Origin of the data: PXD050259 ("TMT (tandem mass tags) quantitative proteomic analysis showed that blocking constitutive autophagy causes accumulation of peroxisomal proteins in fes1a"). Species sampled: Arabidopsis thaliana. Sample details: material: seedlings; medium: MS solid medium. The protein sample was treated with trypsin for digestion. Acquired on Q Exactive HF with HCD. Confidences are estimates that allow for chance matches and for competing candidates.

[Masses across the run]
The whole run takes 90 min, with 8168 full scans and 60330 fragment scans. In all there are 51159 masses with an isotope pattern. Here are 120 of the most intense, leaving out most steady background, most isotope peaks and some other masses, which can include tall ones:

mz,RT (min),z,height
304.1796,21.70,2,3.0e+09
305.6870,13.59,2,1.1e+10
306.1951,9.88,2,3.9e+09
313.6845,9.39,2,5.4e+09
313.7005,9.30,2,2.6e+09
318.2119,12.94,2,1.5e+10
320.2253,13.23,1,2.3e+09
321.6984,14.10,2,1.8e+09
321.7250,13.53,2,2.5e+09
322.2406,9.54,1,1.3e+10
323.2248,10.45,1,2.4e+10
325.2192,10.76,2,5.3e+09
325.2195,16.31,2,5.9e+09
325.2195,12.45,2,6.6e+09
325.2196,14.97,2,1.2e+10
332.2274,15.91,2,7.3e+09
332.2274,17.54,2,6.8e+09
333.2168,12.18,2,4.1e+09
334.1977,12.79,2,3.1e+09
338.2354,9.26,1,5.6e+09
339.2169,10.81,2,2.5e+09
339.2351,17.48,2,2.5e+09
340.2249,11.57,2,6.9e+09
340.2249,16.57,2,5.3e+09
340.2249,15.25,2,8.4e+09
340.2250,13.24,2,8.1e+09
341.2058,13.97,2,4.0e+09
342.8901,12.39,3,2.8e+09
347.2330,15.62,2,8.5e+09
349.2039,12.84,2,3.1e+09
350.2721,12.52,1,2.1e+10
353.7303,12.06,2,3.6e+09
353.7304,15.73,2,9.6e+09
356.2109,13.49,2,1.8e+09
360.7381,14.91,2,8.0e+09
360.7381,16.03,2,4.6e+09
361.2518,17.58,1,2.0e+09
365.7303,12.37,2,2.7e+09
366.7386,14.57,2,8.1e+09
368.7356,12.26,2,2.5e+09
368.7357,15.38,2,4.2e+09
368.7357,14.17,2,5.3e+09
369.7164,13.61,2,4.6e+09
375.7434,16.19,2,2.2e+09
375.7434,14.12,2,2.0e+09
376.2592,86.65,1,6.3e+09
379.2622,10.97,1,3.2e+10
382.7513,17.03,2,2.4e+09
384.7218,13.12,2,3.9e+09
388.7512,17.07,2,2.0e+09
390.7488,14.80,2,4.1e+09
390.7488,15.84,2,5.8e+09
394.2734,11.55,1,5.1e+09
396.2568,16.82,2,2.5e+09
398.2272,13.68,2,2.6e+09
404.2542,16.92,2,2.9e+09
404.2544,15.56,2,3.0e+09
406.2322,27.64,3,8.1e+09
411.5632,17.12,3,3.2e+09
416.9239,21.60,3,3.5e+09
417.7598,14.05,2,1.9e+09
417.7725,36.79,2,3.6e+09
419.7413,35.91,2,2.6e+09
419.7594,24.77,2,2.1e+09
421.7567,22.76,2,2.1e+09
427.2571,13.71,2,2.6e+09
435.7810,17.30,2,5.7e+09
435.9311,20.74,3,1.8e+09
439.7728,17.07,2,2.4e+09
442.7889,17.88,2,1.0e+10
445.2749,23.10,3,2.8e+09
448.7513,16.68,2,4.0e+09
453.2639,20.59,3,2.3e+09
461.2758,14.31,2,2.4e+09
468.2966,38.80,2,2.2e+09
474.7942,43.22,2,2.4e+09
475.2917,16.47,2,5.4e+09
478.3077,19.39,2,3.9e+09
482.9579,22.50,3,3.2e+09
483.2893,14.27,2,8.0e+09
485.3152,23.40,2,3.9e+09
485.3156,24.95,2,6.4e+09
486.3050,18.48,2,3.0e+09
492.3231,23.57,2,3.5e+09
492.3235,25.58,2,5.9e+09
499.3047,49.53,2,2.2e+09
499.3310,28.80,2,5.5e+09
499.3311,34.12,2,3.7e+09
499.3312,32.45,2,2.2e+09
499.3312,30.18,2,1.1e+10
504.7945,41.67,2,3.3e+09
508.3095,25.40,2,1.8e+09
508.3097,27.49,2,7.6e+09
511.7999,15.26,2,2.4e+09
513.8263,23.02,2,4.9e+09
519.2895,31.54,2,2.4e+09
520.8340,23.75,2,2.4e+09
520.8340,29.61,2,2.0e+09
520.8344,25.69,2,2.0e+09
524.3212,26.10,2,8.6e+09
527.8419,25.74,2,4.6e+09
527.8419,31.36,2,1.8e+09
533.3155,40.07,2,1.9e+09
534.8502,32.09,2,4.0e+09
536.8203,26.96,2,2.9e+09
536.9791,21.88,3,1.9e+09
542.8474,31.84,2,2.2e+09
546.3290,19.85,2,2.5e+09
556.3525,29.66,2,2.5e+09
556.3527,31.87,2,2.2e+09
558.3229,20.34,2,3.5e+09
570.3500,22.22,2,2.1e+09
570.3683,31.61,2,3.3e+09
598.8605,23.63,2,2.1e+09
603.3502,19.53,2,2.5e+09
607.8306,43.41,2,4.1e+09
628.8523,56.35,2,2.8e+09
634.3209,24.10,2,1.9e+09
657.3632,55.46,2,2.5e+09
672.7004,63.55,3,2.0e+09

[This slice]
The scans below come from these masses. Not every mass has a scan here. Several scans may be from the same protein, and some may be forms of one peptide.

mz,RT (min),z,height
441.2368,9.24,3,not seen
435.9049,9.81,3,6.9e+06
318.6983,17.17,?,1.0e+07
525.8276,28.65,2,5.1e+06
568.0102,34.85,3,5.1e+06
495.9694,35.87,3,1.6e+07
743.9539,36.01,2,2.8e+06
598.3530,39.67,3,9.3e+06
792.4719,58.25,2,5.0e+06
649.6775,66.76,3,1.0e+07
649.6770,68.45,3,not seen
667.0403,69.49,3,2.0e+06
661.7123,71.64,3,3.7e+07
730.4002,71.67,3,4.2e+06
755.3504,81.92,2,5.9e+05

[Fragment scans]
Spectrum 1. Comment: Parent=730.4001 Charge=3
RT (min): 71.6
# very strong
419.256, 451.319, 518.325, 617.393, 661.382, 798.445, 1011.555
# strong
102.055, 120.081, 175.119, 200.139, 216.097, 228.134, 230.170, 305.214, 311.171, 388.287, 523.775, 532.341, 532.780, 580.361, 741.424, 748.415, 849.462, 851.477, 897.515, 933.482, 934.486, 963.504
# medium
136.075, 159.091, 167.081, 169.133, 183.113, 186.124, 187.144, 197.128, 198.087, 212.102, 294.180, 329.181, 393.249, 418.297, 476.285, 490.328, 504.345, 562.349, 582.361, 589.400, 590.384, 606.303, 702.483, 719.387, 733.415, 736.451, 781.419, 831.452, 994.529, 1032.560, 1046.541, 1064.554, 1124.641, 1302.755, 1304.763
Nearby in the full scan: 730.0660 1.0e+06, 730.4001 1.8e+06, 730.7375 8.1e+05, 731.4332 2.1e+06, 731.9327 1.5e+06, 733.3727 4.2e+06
Candidate sequences:
  (tmtpro)-NLESTNTINVGPNLLER as its M+1 isotope: strong, 90%
Ion assignments: [(102.055, "imm E"), (175.119, "y1"), (305.214, "cleaved tag"), (311.171, "internal NTI-H2O"), (329.181, "internal NTI"), (419.256, "b1"), (504.345, "a2"), (532.341, "b2"), (661.382, "b3"), (741.424, "y6"), (748.415, "b4"), (781.419, "y7-NH3"), (798.445, "y7"), (831.452, "b5-H2O"), (849.462, "b5"), (897.515, "y8"), (963.504, "b6"), (994.529, "y9-NH3"), (1011.555, "y9"), (1046.541, "b7-H2O"), (1064.554, "b7"), (1124.641, "y10")]

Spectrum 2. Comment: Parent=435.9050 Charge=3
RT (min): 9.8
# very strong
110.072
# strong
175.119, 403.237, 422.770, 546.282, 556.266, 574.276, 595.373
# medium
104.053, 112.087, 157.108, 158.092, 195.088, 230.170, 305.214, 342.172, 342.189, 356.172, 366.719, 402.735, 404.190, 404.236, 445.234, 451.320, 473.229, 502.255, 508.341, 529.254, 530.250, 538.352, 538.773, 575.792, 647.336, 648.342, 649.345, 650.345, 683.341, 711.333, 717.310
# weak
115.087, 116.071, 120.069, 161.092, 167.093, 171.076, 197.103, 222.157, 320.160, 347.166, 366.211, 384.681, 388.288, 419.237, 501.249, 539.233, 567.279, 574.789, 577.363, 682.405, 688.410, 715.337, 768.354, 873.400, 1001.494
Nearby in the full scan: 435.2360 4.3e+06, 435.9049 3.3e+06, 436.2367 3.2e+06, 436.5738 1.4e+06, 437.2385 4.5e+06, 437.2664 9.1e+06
Candidate sequences:
  RGQMTHGSK(tmtpro): very strong, 99%
Protein: Large ribosomal subunit protein uL3c (RPL3A, Q9SKX4)
Ion assignments: [(104.053, "imm M"), (110.072, "imm H"), (112.087, "imm R-NH3"), (167.093, "internal HG-CO"), (195.088, "internal HG"), (197.103, "b2-NH3"), (305.214, "cleaved tag"), (342.189, "b3"), (347.166, "b6-H2O++"), (356.172, "b6++"), (366.719, "y4++"), (384.681, "b7++"), (445.234, "a4"), (451.320, "y1"), (473.229, "b4"), (538.352, "y2"), (546.282, "a5"), (556.266, "b5-H2O"), (574.276, "b5"), (577.363, "y3-H2O"), (595.373, "y3"), (683.341, "a6"), (711.333, "b6"), (768.354, "b7")]

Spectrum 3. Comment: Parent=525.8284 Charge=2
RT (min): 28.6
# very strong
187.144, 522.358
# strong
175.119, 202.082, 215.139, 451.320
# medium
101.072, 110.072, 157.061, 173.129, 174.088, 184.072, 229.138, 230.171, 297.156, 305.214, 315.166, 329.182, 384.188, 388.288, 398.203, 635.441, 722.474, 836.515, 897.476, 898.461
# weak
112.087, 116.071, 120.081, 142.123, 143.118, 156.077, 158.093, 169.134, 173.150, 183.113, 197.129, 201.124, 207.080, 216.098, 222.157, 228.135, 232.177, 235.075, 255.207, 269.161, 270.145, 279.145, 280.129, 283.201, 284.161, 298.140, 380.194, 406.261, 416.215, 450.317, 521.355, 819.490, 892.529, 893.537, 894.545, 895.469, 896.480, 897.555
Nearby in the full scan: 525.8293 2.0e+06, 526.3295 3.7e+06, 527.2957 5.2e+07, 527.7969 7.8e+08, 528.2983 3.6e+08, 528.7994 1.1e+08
Candidate sequences:
  TINSLAK(tmtpro): weak, 45%
  TLNSLAK(tmtpro): weak, 45%
These differ only by I and L, which have the same mass.
Protein: Dihydrolipoyllysine-residue succinyltransferase component of 2-oxoglutarate dehydrogenase complex 2, mitochondrial (At4g26910, Q8H107) (or a close relative)
Ion assignments under the best match: [(173.129, "internal SL-CO"), (174.088, "internal NS-CO"), (183.113, "internal SL-H2O"), (184.072, "internal NS-H2O"), (187.144, "a2"), (197.129, "b2-H2O"), (201.124, "internal SL"), (202.082, "internal NS"), (215.139, "b2"), (228.135, "internal IN"), (297.156, "internal INS-H2O"), (305.214, "cleaved tag"), (315.166, "internal INS"), (329.182, "b3"), (398.203, "b4-H2O"), (416.215, "b4"), (451.320, "y1"), (522.358, "y2"), (635.441, "y3"), (722.474, "y4"), (819.490, "y5-NH3"), (836.515, "y5")]

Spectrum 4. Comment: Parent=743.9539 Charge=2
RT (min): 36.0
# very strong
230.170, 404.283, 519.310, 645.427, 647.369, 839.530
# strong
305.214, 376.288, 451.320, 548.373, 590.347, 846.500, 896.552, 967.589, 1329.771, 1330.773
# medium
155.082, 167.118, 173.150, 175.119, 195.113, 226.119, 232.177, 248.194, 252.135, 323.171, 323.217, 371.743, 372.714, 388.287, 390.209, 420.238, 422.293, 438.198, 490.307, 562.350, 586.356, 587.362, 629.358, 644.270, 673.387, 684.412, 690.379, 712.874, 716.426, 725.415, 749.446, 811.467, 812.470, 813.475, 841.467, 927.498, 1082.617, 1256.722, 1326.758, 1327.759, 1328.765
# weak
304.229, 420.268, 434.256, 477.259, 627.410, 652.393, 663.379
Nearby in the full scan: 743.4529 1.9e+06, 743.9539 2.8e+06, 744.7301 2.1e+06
Candidate sequences:
  (tmtpro)-APSSPPPPK(tmtpro) as its M+1 isotope: very strong, 99%
Protein: Dihydrolipoyllysine-residue succinyltransferase component of 2-oxoglutarate dehydrogenase complex 2, mitochondrial (At4g26910, Q8H107)
Ion assignments: [(305.214, "cleaved tag"), (371.743, "y4++"), (420.268, "y5++"), (451.320, "y1"), (548.373, "y2"), (627.410, "y3-H2O"), (629.358, "b4-H2O"), (645.427, "y3"), (647.369, "b4"), (813.475, "a6"), (839.530, "y5"), (841.467, "b6")]

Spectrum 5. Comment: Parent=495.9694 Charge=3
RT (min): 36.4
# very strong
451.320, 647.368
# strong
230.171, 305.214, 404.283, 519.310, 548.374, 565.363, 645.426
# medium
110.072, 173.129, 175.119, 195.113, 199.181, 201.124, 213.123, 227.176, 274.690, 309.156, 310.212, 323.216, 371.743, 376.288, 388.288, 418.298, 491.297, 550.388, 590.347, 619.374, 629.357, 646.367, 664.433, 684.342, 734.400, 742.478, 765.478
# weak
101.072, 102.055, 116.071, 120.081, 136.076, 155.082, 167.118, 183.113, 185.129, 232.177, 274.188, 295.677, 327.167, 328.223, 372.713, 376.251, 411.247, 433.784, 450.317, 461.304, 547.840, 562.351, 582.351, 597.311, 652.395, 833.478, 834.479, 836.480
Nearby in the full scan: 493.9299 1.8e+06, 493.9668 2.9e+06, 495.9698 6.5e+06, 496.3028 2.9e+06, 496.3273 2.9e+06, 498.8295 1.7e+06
Candidate sequences:
  (tmtpro)-APSSPPPPK(tmtpro): very strong, 99%
Protein: Dihydrolipoyllysine-residue succinyltransferase component of 2-oxoglutarate dehydrogenase complex 2, mitochondrial (At4g26910, Q8H107)
Ion assignments: [(167.118, "internal PP-CO"), (195.113, "internal PP"), (274.690, "y2++"), (305.214, "cleaved tag"), (323.216, "y3++"), (371.743, "y4++"), (376.251, "b1"), (451.320, "y1"), (548.374, "y2"), (619.374, "a4"), (629.357, "b4-H2O"), (645.426, "y3"), (647.368, "b4"), (742.478, "y4")]

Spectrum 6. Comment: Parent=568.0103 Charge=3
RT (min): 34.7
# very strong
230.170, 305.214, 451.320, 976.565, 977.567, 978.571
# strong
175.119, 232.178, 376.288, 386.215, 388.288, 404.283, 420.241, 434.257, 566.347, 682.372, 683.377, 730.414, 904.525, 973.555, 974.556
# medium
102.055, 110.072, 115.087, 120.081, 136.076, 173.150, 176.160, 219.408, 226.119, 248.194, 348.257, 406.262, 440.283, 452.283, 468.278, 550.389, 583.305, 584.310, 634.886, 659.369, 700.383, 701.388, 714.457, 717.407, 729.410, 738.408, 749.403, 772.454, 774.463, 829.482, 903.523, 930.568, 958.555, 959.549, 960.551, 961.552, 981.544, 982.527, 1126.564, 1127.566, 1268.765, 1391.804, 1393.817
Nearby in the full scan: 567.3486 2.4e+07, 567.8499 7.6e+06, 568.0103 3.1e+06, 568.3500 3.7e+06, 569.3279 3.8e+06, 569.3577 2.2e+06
Candidate sequences:
  (tmtpro)-EPQLPPK(tmtpro)ER: weak, 40%
Protein: Dihydrolipoyllysine-residue succinyltransferase component of 2-oxoglutarate dehydrogenase complex 2, mitochondrial (At4g26910, Q8H107), if the peptide is right
Ion assignments: [(102.055, "imm E"), (175.119, "y1"), (305.214, "cleaved tag"), (406.262, "a1"), (434.257, "b1"), (634.886, "y8++"), (659.369, "b3"), (772.454, "b4"), (930.568, "y5"), (1268.765, "y8")]

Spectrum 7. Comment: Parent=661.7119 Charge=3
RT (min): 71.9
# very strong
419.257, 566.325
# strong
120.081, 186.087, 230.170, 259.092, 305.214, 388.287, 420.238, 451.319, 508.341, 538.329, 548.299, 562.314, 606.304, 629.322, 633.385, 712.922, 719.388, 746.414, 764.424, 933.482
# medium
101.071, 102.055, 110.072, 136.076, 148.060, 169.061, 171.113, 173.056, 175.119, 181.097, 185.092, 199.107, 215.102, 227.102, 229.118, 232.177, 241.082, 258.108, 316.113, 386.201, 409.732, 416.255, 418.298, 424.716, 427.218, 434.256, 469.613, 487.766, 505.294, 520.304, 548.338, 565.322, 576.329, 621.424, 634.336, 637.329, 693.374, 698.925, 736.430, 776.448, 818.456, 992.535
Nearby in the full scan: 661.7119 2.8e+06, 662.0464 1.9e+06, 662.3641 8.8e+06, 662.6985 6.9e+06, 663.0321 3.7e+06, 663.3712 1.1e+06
Candidate sequences:
  (tmtpro)-EGDLVDVAGTTIGK(tmtpro): very strong, 99%
Protein: Large ribosomal subunit protein uL3c (RPL3A, Q9SKX4)
Ion assignments: [(102.055, "imm E"), (305.214, "cleaved tag"), (434.256, "b1"), (451.319, "y1"), (508.341, "y2"), (606.304, "b3"), (621.424, "y3"), (719.388, "b4"), (818.456, "b5"), (933.482, "b6")]

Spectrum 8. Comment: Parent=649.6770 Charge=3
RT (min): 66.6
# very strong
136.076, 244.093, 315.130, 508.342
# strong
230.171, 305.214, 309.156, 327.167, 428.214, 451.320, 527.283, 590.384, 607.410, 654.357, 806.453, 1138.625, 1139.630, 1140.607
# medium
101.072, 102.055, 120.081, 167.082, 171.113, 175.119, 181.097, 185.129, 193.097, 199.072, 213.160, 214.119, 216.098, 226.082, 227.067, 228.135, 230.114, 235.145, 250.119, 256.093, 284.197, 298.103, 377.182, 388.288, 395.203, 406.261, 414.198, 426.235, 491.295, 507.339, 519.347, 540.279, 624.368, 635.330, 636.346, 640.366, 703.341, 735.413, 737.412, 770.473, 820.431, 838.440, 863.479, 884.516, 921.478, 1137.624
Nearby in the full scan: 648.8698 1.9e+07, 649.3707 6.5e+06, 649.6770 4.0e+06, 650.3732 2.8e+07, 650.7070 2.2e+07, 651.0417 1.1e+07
Candidate sequences:
  (tmtpro)-TLATDGYDAVQIGYR: very strong, 99%
Protein: Large ribosomal subunit protein uL3c (RPL3A, Q9SKX4)
Ion assignments: [(101.072, "imm Q"), (136.076, "imm Y"), (175.119, "y1"), (305.214, "cleaved tag"), (395.203, "y3"), (406.261, "b1"), (519.347, "b2"), (590.384, "b3"), (636.346, "y5"), (735.413, "y6"), (806.453, "b5"), (863.479, "b6"), (921.478, "y8")]

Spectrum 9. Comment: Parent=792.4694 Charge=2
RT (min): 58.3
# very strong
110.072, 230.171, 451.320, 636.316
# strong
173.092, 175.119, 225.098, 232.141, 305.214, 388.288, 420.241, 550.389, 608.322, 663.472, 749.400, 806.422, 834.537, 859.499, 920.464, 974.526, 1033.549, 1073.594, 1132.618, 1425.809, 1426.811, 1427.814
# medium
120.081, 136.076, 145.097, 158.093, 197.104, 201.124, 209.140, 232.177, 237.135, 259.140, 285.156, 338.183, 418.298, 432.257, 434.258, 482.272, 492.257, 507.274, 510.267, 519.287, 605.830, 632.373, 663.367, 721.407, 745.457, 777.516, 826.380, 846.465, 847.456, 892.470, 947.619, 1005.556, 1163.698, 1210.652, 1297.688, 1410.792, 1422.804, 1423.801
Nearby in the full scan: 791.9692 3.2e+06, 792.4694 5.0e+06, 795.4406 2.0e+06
Candidate sequences:
  (tmtpro)-DSEIGNLVK(tmtpro) as its M+1 isotope: very strong, 99%
Protein: UDP-glycosyltransferase 79B2 (UGT79B2, Q9T080) (or a close relative)
Ion assignments: [(285.156, "internal IGN"), (305.214, "cleaved tag"), (420.241, "b1"), (451.320, "y1"), (507.274, "b2"), (550.389, "y2"), (608.322, "a3"), (636.316, "b3"), (663.472, "y3"), (721.407, "a4"), (749.400, "b4"), (777.516, "y4"), (806.422, "b5"), (834.537, "y5"), (892.470, "a6"), (920.464, "b6"), (947.619, "y6"), (1005.556, "a7"), (1033.549, "b7"), (1132.618, "b8"), (1163.698, "y8")]

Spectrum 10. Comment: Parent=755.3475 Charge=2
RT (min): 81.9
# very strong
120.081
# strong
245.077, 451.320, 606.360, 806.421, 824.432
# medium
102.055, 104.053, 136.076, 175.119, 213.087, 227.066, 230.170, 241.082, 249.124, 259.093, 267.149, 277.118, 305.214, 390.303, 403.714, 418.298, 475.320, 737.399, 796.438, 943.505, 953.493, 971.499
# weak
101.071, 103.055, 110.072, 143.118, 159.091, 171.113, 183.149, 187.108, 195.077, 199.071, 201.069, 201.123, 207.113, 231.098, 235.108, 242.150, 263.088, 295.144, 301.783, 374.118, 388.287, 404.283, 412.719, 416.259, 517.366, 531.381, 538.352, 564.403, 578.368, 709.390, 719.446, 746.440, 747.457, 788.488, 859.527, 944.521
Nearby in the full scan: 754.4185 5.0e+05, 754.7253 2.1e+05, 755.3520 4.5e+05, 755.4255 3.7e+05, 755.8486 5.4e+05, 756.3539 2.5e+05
Candidate sequences:
  (tmtpro)-LGMMSFFEED: very strong, 99%
Protein: Large ribosomal subunit protein uL3c (RPL3A, Q9SKX4)
Ion assignments: [(102.055, "imm E"), (104.053, "imm M"), (120.081, "imm F"), (207.113, "internal SF-CO"), (231.098, "internal EE-CO"), (235.108, "internal SF"), (241.082, "internal EE-H2O"), (245.077, "y2-H2O"), (249.124, "internal FE-CO"), (259.093, "internal EE"), (263.088, "y2"), (267.149, "internal FF-CO"), (277.118, "internal FE"), (295.144, "internal FF"), (305.214, "cleaved tag"), (374.118, "y3-H2O"), (390.303, "a1"), (418.298, "b1"), (475.320, "b2"), (578.368, "a3"), (606.360, "b3"), (737.399, "b4"), (796.438, "a5"), (806.421, "b5-H2O"), (824.432, "b5"), (943.505, "a6"), (953.493, "b6-H2O"), (971.499, "b6")]

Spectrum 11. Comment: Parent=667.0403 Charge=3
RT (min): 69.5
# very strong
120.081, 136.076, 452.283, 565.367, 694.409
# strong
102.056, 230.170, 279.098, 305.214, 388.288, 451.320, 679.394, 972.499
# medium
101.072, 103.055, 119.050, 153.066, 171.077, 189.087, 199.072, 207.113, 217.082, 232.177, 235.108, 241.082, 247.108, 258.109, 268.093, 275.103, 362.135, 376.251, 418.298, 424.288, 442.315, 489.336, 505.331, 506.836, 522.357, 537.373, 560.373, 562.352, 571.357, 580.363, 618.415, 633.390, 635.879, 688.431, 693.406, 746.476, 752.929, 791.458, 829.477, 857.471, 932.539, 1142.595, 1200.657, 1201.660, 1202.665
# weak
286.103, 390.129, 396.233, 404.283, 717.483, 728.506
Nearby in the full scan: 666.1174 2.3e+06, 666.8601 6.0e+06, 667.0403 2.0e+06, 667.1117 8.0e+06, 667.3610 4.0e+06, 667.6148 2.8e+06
Candidate sequences:
  (tmtpro)-LTNIEGFEPNQ(deam)K(tmtpro): strong, 90%
  (tmtpro)-LTNIEGFEPN(deam)QK(tmtpro): very weak, 5%
The site of the modification is ambiguous.
Protein: Large ribosomal subunit protein uL3c (RPL3A, Q9SKX4)
Ion assignments under the best match: [(102.056, "imm E"), (120.081, "imm F"), (305.214, "cleaved tag"), (396.233, "y4++"), (418.298, "b1"), (451.320, "y1"), (562.352, "y2-H2O"), (580.363, "y2"), (633.390, "b3"), (694.409, "y3"), (746.476, "b4"), (791.458, "y4"), (932.539, "b6")]

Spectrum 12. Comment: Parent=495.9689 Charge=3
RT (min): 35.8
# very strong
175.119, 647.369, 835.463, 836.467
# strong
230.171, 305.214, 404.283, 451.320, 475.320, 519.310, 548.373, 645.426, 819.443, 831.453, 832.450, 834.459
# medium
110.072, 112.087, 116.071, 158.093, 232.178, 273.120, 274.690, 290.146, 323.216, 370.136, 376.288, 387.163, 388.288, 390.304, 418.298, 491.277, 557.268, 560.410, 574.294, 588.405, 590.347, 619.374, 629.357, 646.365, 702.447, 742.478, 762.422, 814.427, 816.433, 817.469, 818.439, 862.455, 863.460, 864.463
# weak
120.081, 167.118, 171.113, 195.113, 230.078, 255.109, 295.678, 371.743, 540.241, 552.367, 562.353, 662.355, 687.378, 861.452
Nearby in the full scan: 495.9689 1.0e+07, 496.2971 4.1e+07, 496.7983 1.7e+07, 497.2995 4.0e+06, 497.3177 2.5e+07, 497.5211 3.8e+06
The same precursor as scan 5. Shared peaks include scan 5's b4, y1, y2, y2++, y3, y3++, y4 and y4++.
Candidate sequences:
  (tmtpro)-APSSPPPPK(tmtpro): very strong, 98%
Protein: Dihydrolipoyllysine-residue succinyltransferase component of 2-oxoglutarate dehydrogenase complex 2, mitochondrial (At4g26910, Q8H107)
Ion assignments: [(274.690, "y2++"), (305.214, "cleaved tag"), (323.216, "y3++"), (371.743, "y4++"), (451.320, "y1"), (548.373, "y2"), (619.374, "a4"), (629.357, "b4-H2O"), (645.426, "y3"), (647.369, "b4"), (742.478, "y4")]

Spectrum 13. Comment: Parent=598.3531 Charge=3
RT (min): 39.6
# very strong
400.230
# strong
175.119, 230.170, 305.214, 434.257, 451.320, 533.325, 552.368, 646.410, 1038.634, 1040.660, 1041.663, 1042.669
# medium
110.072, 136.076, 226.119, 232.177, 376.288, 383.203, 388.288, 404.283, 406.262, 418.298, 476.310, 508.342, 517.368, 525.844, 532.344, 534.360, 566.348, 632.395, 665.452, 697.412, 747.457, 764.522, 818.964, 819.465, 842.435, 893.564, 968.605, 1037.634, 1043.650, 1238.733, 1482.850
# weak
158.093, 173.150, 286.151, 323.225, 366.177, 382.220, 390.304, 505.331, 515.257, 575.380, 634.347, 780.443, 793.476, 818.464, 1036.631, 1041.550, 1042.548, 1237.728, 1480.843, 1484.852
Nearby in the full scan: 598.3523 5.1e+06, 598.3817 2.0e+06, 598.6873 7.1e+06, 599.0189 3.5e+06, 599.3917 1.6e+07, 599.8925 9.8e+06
Candidate sequences:
  (tmtpro)-VK(tmtpro)DVVEDPQR: very strong, 99%
Protein: Dihydrolipoyllysine-residue succinyltransferase component of 2-oxoglutarate dehydrogenase complex 2, mitochondrial (At4g26910, Q8H107)
Ion assignments: [(158.093, "y1-NH3"), (175.119, "y1"), (286.151, "y2-NH3"), (305.214, "cleaved tag"), (376.288, "a1"), (382.220, "y3-H2O"), (383.203, "y3-NH3"), (400.230, "y3"), (404.283, "b1"), (476.310, "b3++"), (515.257, "y4"), (525.844, "b4++"), (575.380, "b5++"), (697.412, "b7++"), (842.435, "y7")]

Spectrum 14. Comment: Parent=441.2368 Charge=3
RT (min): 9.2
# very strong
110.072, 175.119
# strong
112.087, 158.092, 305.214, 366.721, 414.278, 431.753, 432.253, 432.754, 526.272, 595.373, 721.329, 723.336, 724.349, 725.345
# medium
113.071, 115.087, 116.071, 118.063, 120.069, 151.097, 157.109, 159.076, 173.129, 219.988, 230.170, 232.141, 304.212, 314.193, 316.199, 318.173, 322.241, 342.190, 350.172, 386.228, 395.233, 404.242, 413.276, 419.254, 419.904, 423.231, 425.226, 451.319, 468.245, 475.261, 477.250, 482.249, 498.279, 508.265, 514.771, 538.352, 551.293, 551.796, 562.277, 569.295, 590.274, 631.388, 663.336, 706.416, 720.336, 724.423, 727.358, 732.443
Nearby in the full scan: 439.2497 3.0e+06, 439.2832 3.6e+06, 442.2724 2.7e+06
Compared with scan 2, this peptide measures about 16.00 Da heavier. Shared peaks include that scan's b3, y1, y2, y3 and y4++. Shifted by that mass: that scan's b5 to 590.274.
Candidate sequences:
  RGQM(ox)THGSK(tmtpro): moderate, 65%
Protein: Large ribosomal subunit protein uL3c (RPL3A, Q9SKX4), if the peptide is right
Ion assignments: [(110.072, "imm H"), (112.087, "imm R-NH3"), (305.214, "cleaved tag"), (314.193, "a3"), (342.190, "b3"), (366.721, "y4++"), (419.904, "precursor-CH4SO+++"), (425.226, "b4-CH4SO"), (451.319, "y1"), (482.249, "y6-NH3++"), (526.272, "b5-CH4SO"), (538.352, "y2"), (562.277, "a5"), (590.274, "b5"), (595.373, "y3"), (663.336, "b6-CH4SO"), (732.443, "y4")]

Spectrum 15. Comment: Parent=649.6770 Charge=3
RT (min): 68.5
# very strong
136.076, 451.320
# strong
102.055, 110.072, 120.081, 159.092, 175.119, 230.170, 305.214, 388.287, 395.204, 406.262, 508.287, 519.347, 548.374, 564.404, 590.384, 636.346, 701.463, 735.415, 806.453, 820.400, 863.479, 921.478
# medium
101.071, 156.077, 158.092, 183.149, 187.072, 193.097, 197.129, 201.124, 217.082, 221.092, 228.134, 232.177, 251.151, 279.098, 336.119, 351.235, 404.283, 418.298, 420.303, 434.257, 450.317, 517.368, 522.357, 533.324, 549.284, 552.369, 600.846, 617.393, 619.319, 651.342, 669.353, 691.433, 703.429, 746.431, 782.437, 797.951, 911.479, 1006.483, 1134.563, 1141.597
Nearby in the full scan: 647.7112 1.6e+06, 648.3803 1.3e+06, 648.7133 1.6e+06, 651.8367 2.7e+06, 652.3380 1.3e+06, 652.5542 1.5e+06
The same precursor as scan 8, but 2 min later. The peaks in common include that scan's b3, b5, b6, y1, y3, y5, y6 and y8.
Candidate sequences:
  (tmtpro)-TLATDGYDAVQIGYR: very strong, 99%
Protein: Large ribosomal subunit protein uL3c (RPL3A, Q9SKX4)
Ion assignments: [(101.071, "imm Q"), (136.076, "imm Y"), (158.092, "y1-NH3"), (175.119, "y1"), (305.214, "cleaved tag"), (336.119, "internal DGY"), (395.204, "y3"), (406.262, "b1"), (508.287, "y4"), (519.347, "b2"), (590.384, "b3"), (619.319, "y5-NH3"), (636.346, "y5"), (691.433, "b4"), (735.415, "y6"), (806.453, "b5"), (863.479, "b6"), (921.478, "y8")]

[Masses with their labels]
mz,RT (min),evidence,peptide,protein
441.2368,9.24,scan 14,RGQM(ox)THGSK(tmtpro) (uncertain),"RPL3A, if the peptide is right"
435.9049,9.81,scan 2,RGQMTHGSK(tmtpro),RPL3A
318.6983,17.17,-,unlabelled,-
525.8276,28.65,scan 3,TINSLAK(tmtpro) (I or L uncertain),At4g26910 (or a close relative)
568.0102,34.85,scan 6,(tmtpro)-EPQLPPK(tmtpro)ER (only a guess),"At4g26910, if the peptide is right"
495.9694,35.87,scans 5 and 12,(tmtpro)-APSSPPPPK(tmtpro),At4g26910
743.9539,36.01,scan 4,(tmtpro)-APSSPPPPK(tmtpro) as its M+1 isotope,At4g26910
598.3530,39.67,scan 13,(tmtpro)-VK(tmtpro)DVVEDPQR,At4g26910
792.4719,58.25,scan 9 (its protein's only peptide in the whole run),(tmtpro)-DSEIGNLVK(tmtpro) as its M+1 isotope,UGT79B2 (or a close relative) (rests on one peptide)
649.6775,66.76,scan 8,(tmtpro)-TLATDGYDAVQIGYR,RPL3A
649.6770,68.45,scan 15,(tmtpro)-TLATDGYDAVQIGYR,RPL3A
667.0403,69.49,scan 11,(tmtpro)-LTNIEGFEPNQ(deam)K(tmtpro) (site uncertain),RPL3A
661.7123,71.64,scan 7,(tmtpro)-EGDLVDVAGTTIGK(tmtpro),RPL3A
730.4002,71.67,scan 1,(tmtpro)-NLESTNTINVGPNLLER as its M+1 isotope,-
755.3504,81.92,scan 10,(tmtpro)-LGMMSFFEED,RPL3A

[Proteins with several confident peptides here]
- Scans 2, 7, 8, 10, 11 and 15: 5 peptides of Large ribosomal subunit protein uL3c (RPL3A, Q9SKX4). These scans cover residues 63-72, 94-108, 139-150, 159-172 and 185-193 of its 271 residues. Scan 14 may belong here too.
- Scans 3, 4, 5, 12 and 13: 3 peptides of Dihydrolipoyllysine-residue succinyltransferase component of 2-oxoglutarate dehydrogenase complex 2, mitochondrial (At4g26910, Q8H107). These scans cover residues 213-221, 357-363 and 450-459 of its 464 residues. 1 of the peptides could also come from a close relative. Scan 6 may belong here too.